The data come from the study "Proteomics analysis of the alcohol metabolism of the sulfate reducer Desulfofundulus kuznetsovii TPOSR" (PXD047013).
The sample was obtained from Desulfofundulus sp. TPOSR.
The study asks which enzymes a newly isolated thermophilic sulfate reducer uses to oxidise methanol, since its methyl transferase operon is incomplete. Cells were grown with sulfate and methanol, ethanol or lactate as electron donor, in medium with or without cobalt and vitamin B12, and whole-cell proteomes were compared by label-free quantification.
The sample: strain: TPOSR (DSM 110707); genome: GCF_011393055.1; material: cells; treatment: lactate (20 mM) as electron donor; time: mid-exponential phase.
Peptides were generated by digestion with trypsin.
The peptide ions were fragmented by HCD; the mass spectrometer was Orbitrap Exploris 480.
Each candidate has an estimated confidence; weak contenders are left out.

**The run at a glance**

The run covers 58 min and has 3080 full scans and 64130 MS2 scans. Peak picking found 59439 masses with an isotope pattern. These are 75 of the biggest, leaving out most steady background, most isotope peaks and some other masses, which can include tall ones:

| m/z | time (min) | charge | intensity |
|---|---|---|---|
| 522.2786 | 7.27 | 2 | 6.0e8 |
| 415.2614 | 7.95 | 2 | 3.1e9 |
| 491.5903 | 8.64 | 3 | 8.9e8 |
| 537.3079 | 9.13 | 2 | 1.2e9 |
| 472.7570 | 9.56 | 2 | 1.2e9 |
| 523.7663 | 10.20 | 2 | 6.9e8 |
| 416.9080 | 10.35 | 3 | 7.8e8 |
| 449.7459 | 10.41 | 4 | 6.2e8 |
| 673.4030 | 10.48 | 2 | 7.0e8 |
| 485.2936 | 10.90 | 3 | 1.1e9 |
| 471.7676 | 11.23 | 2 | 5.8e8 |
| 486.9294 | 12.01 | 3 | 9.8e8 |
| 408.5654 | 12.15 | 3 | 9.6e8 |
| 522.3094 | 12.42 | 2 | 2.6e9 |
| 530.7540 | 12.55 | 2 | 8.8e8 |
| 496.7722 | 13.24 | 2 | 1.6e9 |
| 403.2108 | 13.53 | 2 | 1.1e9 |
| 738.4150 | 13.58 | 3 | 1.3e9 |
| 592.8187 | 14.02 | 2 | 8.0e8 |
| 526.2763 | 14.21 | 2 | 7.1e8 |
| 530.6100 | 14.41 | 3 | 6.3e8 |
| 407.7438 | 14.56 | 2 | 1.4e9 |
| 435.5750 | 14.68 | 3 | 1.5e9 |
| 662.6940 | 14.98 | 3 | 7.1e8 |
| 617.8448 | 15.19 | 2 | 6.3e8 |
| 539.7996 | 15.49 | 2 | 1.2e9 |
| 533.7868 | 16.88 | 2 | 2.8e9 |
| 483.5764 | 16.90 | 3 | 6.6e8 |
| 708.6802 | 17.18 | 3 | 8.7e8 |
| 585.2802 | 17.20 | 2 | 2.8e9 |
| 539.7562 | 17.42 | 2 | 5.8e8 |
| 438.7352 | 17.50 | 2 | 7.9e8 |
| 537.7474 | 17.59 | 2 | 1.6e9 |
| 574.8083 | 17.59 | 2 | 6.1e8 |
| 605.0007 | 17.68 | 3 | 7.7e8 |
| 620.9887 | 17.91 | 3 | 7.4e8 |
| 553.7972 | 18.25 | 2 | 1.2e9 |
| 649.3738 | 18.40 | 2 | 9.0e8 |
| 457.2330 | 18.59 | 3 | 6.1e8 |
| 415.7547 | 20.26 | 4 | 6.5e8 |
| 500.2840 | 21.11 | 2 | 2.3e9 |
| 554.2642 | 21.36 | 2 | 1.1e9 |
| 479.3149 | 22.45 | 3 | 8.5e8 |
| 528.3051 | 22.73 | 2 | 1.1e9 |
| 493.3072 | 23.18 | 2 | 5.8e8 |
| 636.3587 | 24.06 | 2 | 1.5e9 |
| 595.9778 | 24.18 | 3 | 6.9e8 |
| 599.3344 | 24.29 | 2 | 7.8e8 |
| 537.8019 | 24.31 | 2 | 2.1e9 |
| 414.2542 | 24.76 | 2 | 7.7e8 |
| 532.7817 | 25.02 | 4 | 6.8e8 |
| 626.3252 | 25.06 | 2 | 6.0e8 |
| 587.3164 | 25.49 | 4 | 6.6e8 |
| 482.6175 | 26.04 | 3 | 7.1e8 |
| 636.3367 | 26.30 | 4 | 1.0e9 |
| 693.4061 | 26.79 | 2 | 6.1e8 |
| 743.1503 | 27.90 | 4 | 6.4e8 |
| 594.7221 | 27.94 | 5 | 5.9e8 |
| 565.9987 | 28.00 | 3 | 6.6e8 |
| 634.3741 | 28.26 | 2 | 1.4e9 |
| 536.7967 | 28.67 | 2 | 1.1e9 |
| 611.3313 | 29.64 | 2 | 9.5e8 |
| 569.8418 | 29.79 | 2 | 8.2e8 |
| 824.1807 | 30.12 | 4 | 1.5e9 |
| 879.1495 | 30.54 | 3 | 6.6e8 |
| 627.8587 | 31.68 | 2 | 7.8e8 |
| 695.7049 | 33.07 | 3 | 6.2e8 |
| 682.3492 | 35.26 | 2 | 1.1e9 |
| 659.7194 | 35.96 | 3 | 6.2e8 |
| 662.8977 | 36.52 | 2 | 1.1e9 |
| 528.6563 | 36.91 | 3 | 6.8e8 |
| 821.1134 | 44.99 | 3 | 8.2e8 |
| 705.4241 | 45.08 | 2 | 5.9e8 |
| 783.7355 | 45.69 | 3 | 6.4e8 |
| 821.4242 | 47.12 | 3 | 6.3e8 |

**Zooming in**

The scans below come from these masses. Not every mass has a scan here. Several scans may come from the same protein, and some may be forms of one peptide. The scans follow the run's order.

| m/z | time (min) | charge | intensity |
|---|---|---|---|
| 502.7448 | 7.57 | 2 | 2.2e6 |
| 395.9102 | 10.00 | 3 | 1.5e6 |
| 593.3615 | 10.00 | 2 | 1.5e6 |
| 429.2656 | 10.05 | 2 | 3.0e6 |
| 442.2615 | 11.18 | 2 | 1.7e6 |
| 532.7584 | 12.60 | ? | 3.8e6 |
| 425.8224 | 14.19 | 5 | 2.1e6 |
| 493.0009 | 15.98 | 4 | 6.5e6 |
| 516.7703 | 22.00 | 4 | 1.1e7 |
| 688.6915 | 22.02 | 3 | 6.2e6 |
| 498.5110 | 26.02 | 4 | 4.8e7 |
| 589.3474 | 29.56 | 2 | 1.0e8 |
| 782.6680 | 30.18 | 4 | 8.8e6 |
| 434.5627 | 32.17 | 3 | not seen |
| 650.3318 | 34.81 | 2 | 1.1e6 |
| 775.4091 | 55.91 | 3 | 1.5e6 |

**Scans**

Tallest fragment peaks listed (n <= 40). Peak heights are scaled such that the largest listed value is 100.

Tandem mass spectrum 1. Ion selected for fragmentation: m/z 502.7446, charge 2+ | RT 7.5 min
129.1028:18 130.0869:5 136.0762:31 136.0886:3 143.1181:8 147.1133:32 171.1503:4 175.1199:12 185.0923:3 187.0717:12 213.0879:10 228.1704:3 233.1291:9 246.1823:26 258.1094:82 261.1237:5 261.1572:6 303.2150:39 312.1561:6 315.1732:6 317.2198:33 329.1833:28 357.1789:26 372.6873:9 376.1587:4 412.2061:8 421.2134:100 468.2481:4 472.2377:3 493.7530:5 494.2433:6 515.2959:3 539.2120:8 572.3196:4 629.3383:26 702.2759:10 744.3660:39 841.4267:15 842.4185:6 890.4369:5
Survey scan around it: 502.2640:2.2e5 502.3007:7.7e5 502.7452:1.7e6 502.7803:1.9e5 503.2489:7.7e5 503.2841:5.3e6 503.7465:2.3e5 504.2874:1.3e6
Peak assignments: y1 175.1199, y2 303.2150, y4 515.2959, y5 572.3196, y6 629.3383, y6^2 315.1732, y7 744.3660, y7^2 372.6873, y8 841.4267, y8^2 421.2134, b2 261.1237, b7 702.2759, y8-H2O^2 412.2061, a2 233.1291, internal PD-CO 185.0923, internal PD 213.0879, internal PDGGPD 539.2120, imm(Y) 136.0762
Candidate sequences:
1) YPDGGPDKR: confident
Source protein: CRISPR-associated protein, Csh2 family (SAMN02745219_03416, A0A1M6MEL9, Desulfofundulus thermosubterraneus)

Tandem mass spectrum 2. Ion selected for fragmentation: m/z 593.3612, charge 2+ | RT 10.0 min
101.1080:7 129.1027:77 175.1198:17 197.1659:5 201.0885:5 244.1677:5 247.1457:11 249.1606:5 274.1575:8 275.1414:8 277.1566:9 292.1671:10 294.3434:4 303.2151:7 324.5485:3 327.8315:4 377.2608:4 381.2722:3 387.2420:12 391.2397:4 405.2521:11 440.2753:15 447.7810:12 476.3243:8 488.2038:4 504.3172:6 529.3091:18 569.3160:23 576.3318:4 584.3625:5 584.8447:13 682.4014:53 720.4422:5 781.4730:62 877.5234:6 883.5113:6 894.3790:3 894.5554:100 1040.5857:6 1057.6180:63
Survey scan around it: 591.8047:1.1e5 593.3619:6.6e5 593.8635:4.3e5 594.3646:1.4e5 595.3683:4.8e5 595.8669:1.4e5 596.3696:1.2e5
Peak assignments: y1 175.1198, y2 303.2151, y3 440.2753, y4 569.3160, y5 682.4014, y6 781.4730, y6^2 391.2397, y7 894.5554, y7^2 447.7810, y8 1057.6180, y8^2 529.3091, b2 292.1671, b3 405.2521, b4 504.3172, b7 883.5113, y7-NH3 877.5234, y8-NH3 1040.5857, b2-H2O 274.1575, b2-NH3 275.1414, b3-H2O 387.2420, a1 101.1080, a3 377.2608, a4 476.3243, precursor-H2O^2 584.3625, precursor-NH3^2 584.8447, internal YL-CO 249.1606, internal YL 277.1566
Candidate sequences:
1) KYLVLEHKR: confident
Source protein: Radical SAM family uncharacterized protein (SAMN02745219_01483, A0A1M6FIS1, Desulfofundulus thermosubterraneus)

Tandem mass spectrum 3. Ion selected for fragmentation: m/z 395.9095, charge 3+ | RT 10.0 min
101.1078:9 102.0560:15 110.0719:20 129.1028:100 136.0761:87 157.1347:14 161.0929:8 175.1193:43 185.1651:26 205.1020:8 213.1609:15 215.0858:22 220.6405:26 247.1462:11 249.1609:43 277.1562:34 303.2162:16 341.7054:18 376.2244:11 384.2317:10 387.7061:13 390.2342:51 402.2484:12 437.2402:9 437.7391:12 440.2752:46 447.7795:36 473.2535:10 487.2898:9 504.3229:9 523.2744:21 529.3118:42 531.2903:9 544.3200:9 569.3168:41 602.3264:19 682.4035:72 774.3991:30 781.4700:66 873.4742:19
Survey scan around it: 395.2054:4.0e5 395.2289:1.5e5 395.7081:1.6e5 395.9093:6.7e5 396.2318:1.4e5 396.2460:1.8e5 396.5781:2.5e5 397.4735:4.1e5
Same neutral mass as scan 2, in a different charge state and at about the same time. Shared peaks include that scan's y1, y2, y3, y4, y5, y6, y7^2 and y8^2.
Peak assignments: y1 175.1193, y2 303.2162, y3 440.2752, y3^2 220.6405, y4 569.3168, y5 682.4035, y5^2 341.7054, y6 781.4700, y7^2 447.7795, y8^2 529.3118, b4 504.3229, b4-NH3 487.2898, a1 101.1078, precursor-NH3^3 390.2342, internal LV-CO 185.1651, internal LV 213.1609, internal YL-CO 249.1609, internal YL 277.1562, internal YLV 376.2244, imm(E) 102.0560, imm(H) 110.0719, imm(Y) 136.0761
Candidate sequences:
1) KYLVLEHKR: confident
Source protein: Radical SAM family uncharacterized protein (SAMN02745219_01483, A0A1M6FIS1, Desulfofundulus thermosubterraneus)

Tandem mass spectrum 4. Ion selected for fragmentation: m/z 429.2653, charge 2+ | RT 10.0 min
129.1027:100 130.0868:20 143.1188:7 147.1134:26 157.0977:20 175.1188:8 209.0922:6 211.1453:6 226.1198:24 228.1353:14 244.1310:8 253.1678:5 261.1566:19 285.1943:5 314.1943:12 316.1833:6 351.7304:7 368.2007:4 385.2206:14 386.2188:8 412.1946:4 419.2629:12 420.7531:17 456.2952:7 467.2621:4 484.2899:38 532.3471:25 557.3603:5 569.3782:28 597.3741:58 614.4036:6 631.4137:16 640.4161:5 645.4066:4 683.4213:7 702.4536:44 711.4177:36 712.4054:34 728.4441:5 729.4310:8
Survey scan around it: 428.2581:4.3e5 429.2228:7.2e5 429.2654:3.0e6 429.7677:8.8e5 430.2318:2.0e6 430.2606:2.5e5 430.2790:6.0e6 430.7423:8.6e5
Peak assignments: y1 147.1134, y2 261.1566, b3 385.2206, b4 484.2899, b5 597.3741, b6 711.4177, y1-H2O 129.1027, y1-NH3 130.0868, y2-NH3 244.1310, b2-NH3 253.1678, b4-NH3 467.2621, a4 456.2952, a5 569.3782, a6 683.4213, precursor-NH3^2 420.7531
Candidate sequences:
1) LRDVINK: confident
Source protein: Radical SAM family uncharacterized protein (SAMN02745219_01483, A0A1M6FIS1, Desulfofundulus thermosubterraneus)

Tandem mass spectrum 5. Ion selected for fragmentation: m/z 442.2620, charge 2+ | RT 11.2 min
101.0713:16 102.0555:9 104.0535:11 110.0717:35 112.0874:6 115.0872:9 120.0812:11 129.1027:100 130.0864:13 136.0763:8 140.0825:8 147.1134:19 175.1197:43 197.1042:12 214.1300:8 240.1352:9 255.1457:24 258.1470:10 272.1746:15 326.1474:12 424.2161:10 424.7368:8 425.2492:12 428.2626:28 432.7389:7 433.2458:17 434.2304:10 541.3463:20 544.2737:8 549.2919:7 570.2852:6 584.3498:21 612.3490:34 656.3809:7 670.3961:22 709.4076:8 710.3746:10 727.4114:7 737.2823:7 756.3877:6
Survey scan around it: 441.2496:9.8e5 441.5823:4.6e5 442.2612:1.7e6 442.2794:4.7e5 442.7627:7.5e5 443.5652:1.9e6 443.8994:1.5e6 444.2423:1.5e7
Peak assignments: y1 175.1197, y2 272.1746, y4 428.2626, y5 541.3463, y6 670.3961, b2 214.1300, b6 612.3490, b7 709.4076, y2-NH3 255.1457, b2-NH3 197.1042, b3-NH3 326.1474, a6 584.3498, precursor-H2O^2 433.2458, imm(E) 102.0555, imm(R-NH3) 112.0874
Candidate sequences:
1) GRELGVPR: confident
Source protein: Radical SAM family uncharacterized protein (SAMN02745219_01483, A0A1M6FIS1, Desulfofundulus thermosubterraneus)

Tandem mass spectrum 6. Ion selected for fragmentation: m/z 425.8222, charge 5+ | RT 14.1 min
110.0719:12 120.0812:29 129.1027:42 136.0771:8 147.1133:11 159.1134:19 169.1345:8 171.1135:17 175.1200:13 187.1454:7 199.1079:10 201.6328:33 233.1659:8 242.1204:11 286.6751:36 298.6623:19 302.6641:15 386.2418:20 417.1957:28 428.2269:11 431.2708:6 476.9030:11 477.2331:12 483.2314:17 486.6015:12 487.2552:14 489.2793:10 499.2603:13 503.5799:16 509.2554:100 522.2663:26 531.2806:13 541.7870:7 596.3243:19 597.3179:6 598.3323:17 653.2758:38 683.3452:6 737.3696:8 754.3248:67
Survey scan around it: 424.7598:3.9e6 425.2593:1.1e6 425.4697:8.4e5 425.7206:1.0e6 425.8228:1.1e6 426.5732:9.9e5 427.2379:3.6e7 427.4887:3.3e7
Peak assignments: y1 175.1200, y3^2 201.6328, y5^2 302.6641, y7^2 417.1957, y9^2 522.2663, y12^3 476.9030, y13^3 509.2554, b5 487.2552, b10^2 541.7870, a2 159.1134, internal PNRD 483.2314, y12^3 iso1 477.2331
Candidate sequences:
1) SVKDGIPNRDPLNDSDARR: probable
Source protein: CRISPR-associated protein, Csh2 family (SAMN02745219_03416, A0A1M6MEL9, Desulfofundulus thermosubterraneus)

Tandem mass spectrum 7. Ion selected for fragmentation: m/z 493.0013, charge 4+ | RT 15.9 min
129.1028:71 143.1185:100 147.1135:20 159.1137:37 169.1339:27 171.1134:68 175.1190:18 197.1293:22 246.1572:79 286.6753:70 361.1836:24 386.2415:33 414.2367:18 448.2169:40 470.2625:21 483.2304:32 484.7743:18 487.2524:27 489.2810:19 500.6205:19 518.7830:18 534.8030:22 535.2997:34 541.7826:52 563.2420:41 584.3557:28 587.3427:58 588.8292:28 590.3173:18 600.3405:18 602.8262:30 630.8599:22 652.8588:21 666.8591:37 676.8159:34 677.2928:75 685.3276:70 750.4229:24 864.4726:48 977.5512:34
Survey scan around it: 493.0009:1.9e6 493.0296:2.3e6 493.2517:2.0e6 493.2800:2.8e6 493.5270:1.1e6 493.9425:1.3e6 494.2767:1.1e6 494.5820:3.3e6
Compared with scan 6, the neutral mass is about 156.10 Da lighter. Shared peaks include that scan's b5, b10^2 and y1.
Peak assignments: y1 175.1190, y2 246.1572, y3 361.1836, y4 448.2169, y5 563.2420, y6 677.2928, y12^2 685.3276, b5 487.2524, b6 600.3405, b10^2 541.7826, b11^2 590.3173, y12-NH3^2 676.8159, a2 159.1137, internal KDGI 414.2367, internal PNRD 483.2304
Candidate sequences:
1) SVKDGIPNRDPLNDSDAR: confident
Source protein: CRISPR-associated protein, Csh2 family (SAMN02745219_03416, A0A1M6MEL9, Desulfofundulus thermosubterraneus)
Likely also present: AVAVEPAASPVLSGGKPGPHK (4+, m/z 493.03): y1 147.1135, b2 171.1134, b5 470.2625, y5 535.2997, y9 864.4726, y10 977.5512

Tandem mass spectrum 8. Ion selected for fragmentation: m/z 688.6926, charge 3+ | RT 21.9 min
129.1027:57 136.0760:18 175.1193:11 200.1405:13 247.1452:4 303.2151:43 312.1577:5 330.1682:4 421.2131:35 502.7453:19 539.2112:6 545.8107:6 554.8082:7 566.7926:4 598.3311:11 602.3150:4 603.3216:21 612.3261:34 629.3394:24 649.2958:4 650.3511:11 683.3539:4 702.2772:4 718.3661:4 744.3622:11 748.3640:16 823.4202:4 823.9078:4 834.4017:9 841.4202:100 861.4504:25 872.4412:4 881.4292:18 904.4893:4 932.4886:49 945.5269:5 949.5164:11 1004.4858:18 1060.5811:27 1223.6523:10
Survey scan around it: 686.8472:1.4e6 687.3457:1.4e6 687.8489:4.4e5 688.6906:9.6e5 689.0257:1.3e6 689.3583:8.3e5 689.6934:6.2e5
Compared with scan 1, this peptide measures about 1059.58 Da heavier. Shared peaks include scan 1's y1, y2, y6, y7, y8 and y8^2.
Peak assignments: y1 175.1193, y2 303.2151, y6 629.3394, y7 744.3622, y8 841.4202, y8^2 421.2131, y9 1004.4858, y9^2 502.7453, y10^2 566.7926, y11^2 602.3150, y17^3 650.3511, b5 649.2958, b6 748.3640, b7 861.4504, b8 932.4886, b9 1060.5811, b10 1223.6523, b10^2 612.3261, b12^2 718.3661, b15^2 823.9078, b16^2 881.4292, b10-H2O^2 603.3216, a8 904.4893, internal AK 200.1405, internal PDGGPD 539.2112, imm(Y) 136.0760
Candidate sequences:
1) DVRDYVLAKYPDGGPDKR: confident
Source protein: CRISPR-associated protein, Csh2 family (SAMN02745219_03416, A0A1M6MEL9, Desulfofundulus thermosubterraneus)

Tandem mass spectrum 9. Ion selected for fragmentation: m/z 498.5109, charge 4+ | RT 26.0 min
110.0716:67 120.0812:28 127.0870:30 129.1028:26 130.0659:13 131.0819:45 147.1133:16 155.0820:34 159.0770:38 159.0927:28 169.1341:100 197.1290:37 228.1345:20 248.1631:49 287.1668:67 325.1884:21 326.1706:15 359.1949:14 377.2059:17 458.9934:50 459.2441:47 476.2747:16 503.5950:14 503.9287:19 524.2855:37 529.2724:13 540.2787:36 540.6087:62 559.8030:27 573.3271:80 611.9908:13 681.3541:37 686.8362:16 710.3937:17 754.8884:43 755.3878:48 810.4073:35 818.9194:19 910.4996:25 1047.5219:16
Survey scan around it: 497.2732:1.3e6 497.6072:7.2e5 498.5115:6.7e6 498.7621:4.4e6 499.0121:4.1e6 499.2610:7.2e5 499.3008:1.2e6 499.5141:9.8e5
Peak assignments: y1 147.1133, y2 248.1631, y3 377.2059, y4 476.2747, y5 573.3271, y5^2 287.1668, y8 910.4996, y9^2 524.2855, y10^2 559.8030, y12^2 681.3541, y13^2 754.8884, y13^3 503.5950, y14^2 818.9194, y16^4 458.9934, b2 159.0770, y1-H2O 129.1028, y3-H2O 359.1949, y4-NH3 459.2441, y14-NH3^2 810.4073, a2 131.0819, a3 228.1345, internal GP-CO 127.0870, internal GP 155.0820, internal PV-CO 169.1341, internal PV 197.1290, internal PVQ 325.1884, internal PVE 326.1706, imm(H) 110.0716, imm(F) 120.0812, imm(W) 159.0927, y13^3 iso1 503.9287, y13^2 iso1 755.3878
Candidate sequences:
1) TGPVQFGWAHSLHPVETK: confident
Source protein: CRISPR-associated protein, Csh2 family (SAMN02745219_03416, A0A1M6MEL9, Desulfofundulus thermosubterraneus)

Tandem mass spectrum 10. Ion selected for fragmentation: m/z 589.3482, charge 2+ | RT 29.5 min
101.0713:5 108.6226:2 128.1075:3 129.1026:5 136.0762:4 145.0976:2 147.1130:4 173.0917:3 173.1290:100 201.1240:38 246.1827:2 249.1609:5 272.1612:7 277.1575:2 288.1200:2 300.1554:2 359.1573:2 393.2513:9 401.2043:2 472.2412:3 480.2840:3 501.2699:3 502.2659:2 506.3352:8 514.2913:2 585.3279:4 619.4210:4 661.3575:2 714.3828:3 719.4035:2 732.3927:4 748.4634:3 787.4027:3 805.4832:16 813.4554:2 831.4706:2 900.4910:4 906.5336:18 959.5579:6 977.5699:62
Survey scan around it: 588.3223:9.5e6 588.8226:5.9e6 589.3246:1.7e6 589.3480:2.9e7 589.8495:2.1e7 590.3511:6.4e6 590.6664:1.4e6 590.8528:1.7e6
Peak assignments: y1 147.1130, y2 246.1827, y3 393.2513, y4 506.3352, y5 619.4210, y6 748.4634, y7 805.4832, y8 906.5336, y9 977.5699, b2 201.1240, b3 272.1612, y1-H2O 129.1026, y9-H2O 959.5579, y9-H2O^2 480.2840, a2 173.1290, internal AT-CO 145.0976, internal AT 173.0917, internal TGE 288.1200, internal GEI 300.1554, internal ATGE 359.1573, internal TGEI 401.2043
Candidate sequences:
1) TVATGEILFVK: confident
Source protein: CRISPR-associated protein, Csh2 family (SAMN02745219_03416, A0A1M6MEL9, Desulfofundulus thermosubterraneus)

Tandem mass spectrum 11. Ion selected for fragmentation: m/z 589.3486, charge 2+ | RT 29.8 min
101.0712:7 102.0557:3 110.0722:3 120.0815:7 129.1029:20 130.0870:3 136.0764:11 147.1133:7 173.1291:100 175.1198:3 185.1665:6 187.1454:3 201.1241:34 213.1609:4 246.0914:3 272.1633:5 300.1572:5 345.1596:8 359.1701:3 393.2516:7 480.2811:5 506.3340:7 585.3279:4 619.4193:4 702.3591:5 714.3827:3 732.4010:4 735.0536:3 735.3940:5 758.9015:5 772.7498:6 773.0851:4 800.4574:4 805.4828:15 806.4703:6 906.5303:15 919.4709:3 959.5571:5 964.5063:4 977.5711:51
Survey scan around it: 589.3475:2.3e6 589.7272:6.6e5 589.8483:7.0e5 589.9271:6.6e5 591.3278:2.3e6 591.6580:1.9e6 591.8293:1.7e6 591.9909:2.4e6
The same precursor as scan 10 and at about the same time. Recurring here: scan 10's b3, y1, y3, y4, y5, y7, y8 and y9.
Peak assignments: y1 147.1133, y3 393.2516, y4 506.3340, y5 619.4193, y7 805.4828, y8 906.5303, y9 977.5711, b2 201.1241, b3 272.1633, y1-H2O 129.1029, y1-NH3 130.0870, y9-H2O 959.5571, y9-H2O^2 480.2811, a2 173.1291, internal GEI 300.1572, imm(E) 102.0557, imm(F) 120.0815
Candidate sequences:
1) TVATGEILFVK: confident
Source protein: CRISPR-associated protein, Csh2 family (SAMN02745219_03416, A0A1M6MEL9, Desulfofundulus thermosubterraneus)

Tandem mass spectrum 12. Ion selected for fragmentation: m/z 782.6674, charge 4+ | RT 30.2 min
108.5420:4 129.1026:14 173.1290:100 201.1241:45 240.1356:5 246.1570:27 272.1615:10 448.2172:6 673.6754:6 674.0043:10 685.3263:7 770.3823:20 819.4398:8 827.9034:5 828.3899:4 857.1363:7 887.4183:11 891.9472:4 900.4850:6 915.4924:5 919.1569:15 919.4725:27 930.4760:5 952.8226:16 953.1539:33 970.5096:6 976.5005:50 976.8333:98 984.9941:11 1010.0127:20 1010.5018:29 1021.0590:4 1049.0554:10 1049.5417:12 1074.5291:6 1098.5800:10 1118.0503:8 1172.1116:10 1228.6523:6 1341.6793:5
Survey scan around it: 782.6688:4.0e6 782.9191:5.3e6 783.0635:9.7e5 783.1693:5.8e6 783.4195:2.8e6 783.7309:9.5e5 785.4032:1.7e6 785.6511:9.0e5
Against scan 7, this peptide measures about 1158.66 Da heavier. Shared peaks include scan 7's y2, y4 and y12^2.
Peak assignments: y2 246.1570, y4 448.2172, y8 887.4183, y12^2 685.3263, y14^2 770.3823, y15^2 827.9034, y16^2 891.9472, y18^2 984.9941, y19^2 1049.0554, y20^2 1098.5800, y21^2 1172.1116, y22^2 1228.6523, y22^3 819.4398, y23^3 857.1363, y25^3 919.1569, y26^3 952.8226, y27^3 976.5005, b2 201.1241, b3 272.1615, a2 173.1290, y26^3 iso1 953.1539, y27^3 iso1 976.8333
Candidate sequences:
1) TVATGEILFVKSVKDGIPNRDPLNDSDAR: confident
Source protein: CRISPR-associated protein, Csh2 family (SAMN02745219_03416, A0A1M6MEL9, Desulfofundulus thermosubterraneus)

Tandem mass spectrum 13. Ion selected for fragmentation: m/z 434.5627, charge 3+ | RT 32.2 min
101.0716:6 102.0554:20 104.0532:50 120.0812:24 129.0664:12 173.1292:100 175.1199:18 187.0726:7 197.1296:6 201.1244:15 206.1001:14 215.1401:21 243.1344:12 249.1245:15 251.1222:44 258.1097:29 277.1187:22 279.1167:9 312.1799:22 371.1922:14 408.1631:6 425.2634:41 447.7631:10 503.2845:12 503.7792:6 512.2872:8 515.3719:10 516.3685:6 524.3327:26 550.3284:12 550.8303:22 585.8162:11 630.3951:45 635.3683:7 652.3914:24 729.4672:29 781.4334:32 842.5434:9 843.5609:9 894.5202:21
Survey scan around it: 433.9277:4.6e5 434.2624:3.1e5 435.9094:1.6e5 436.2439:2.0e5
Peak assignments: y1 175.1199, y2 312.1799, y3 425.2634, y4 524.3327, y5 652.3914, y6 781.4334, y7 894.5202, y7^2 447.7631, y8^2 512.2872, y9^2 585.8162, b2 279.1167, b3 408.1631, y5-NH3 635.3683, y8-H2O^2 503.2845, a2 251.1222, internal EL-CO 215.1401, internal EL 243.1344, internal FE-CO 249.1245, internal EQ 258.1097, internal FE 277.1187, internal LEQ 371.1922, imm(Q) 101.0716, imm(E) 102.0554, imm(M) 104.0532, imm(F) 120.0812
Candidate sequences:
1) MFELEQVLHR: confident
Source protein: Radical SAM family uncharacterized protein (SAMN02745219_01483, A0A1M6FIS1, Desulfofundulus thermosubterraneus)

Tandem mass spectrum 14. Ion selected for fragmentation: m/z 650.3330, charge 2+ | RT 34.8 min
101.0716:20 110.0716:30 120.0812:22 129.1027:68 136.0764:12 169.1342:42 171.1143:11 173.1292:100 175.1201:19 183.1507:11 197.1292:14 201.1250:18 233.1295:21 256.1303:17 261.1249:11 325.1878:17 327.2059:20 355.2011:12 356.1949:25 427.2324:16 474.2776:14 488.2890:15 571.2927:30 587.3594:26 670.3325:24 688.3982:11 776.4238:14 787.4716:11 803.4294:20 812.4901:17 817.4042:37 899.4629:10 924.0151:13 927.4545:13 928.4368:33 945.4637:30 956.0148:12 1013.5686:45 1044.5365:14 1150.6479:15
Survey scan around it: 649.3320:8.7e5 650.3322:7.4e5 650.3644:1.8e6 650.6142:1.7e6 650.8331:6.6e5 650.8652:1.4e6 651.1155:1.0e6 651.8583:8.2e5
Peak assignments: y3 356.1949, y4 427.2324, y6 670.3325, y7 817.4042, y8 945.4637, y9 1044.5365, y10^2 571.2927, b3 256.1303, b4 355.2011, y2-H2O 201.1250, y8-NH3 928.4368, a4 327.2059, internal PVQ 325.1878, imm(Q) 101.0716, imm(H) 110.0716, imm(F) 120.0812
Candidate sequences:
1) TGPVQFGWAHSL: confident
Source protein: CRISPR-associated protein, Csh2 family (SAMN02745219_03416, A0A1M6MEL9, Desulfofundulus thermosubterraneus)

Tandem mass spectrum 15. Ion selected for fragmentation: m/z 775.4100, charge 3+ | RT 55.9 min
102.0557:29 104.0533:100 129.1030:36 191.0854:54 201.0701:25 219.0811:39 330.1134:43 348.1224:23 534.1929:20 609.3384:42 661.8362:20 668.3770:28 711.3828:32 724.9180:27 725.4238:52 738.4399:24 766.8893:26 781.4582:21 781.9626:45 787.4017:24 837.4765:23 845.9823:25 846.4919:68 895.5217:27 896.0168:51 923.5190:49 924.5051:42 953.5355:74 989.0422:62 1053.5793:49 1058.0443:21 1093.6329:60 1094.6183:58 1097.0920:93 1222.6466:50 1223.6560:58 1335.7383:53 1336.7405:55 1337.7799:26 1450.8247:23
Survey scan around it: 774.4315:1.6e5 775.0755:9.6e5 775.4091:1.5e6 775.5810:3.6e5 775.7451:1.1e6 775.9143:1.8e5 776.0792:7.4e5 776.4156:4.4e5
Peak assignments: y5 609.3384, y7 923.5190, y9 1093.6329, y10 1222.6466, y11 1335.7383, y11^2 668.3770, y12^2 724.9180, y13^2 781.4582, y14^2 845.9823, y15^2 895.5217, b2 219.0811, b3 348.1224, b5 534.1929, y14-NH3^2 837.4765, b2-H2O 201.0701, b3-H2O 330.1134, a2 191.0854, imm(E) 102.0557, imm(M) 104.0533, y12^2 iso1 725.4238, y13^2 iso1 781.9626, y15^2 iso1 896.0168, y10 iso1 1223.6560, y11 iso1 1336.7405
Candidate sequences:
1) MSEADVELLLEGLWKGTLYR picked at isotope +1: confident
Source protein: CRISPR-associated protein, Csh2 family (SAMN02745219_03416, A0A1M6MEL9, Desulfofundulus thermosubterraneus)

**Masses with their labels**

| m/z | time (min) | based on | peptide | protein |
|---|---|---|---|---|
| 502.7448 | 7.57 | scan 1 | YPDGGPDKR | CRISPR-associated protein, Csh2 family (A0A1M6MEL9) |
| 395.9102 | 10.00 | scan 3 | KYLVLEHKR | Radical SAM family uncharacterized protein (A0A1M6FIS1) |
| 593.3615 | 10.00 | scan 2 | KYLVLEHKR | Radical SAM family uncharacterized protein (A0A1M6FIS1) |
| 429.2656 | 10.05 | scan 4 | LRDVINK | Radical SAM family uncharacterized protein (A0A1M6FIS1) |
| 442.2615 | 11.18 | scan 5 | GRELGVPR | Radical SAM family uncharacterized protein (A0A1M6FIS1) |
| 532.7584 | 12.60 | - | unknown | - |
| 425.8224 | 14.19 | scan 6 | SVKDGIPNRDPLNDSDARR | CRISPR-associated protein, Csh2 family (A0A1M6MEL9) |
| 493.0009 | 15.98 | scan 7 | SVKDGIPNRDPLNDSDAR | CRISPR-associated protein, Csh2 family (A0A1M6MEL9) |
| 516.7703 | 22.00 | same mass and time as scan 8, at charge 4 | DVRDYVLAKYPDGGPDKR | CRISPR-associated protein, Csh2 family (A0A1M6MEL9) |
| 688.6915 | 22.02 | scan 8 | DVRDYVLAKYPDGGPDKR | CRISPR-associated protein, Csh2 family (A0A1M6MEL9) |
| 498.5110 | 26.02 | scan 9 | TGPVQFGWAHSLHPVETK | CRISPR-associated protein, Csh2 family (A0A1M6MEL9) |
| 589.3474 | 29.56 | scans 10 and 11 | TVATGEILFVK | CRISPR-associated protein, Csh2 family (A0A1M6MEL9) |
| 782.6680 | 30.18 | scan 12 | TVATGEILFVKSVKDGIPNRDPLNDSDAR | CRISPR-associated protein, Csh2 family (A0A1M6MEL9) |
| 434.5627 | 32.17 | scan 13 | MFELEQVLHR | Radical SAM family uncharacterized protein (A0A1M6FIS1) |
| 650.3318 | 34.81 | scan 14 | TGPVQFGWAHSL | CRISPR-associated protein, Csh2 family (A0A1M6MEL9) |
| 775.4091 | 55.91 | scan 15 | MSEADVELLLEGLWKGTLYR picked at isotope +1 | CRISPR-associated protein, Csh2 family (A0A1M6MEL9) |

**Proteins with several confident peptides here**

- Scans 1, 6, 7, 8, 9, 10, 11, 12, 14 and 15: 9 peptides of CRISPR-associated protein, Csh2 family (SAMN02745219_03416, A0A1M6MEL9, Desulfofundulus thermosubterraneus). These scans cover residues 2-31, 50-67, 132-149 and 195-214 of its 313 residues.
- Scans 2, 3, 4, 5 and 13: 4 peptides of Radical SAM family uncharacterized protein (SAMN02745219_01483, A0A1M6FIS1, Desulfofundulus thermosubterraneus). These scans cover residues 1-10, 374-380, 432-439 and 572-580 of its 619 residues.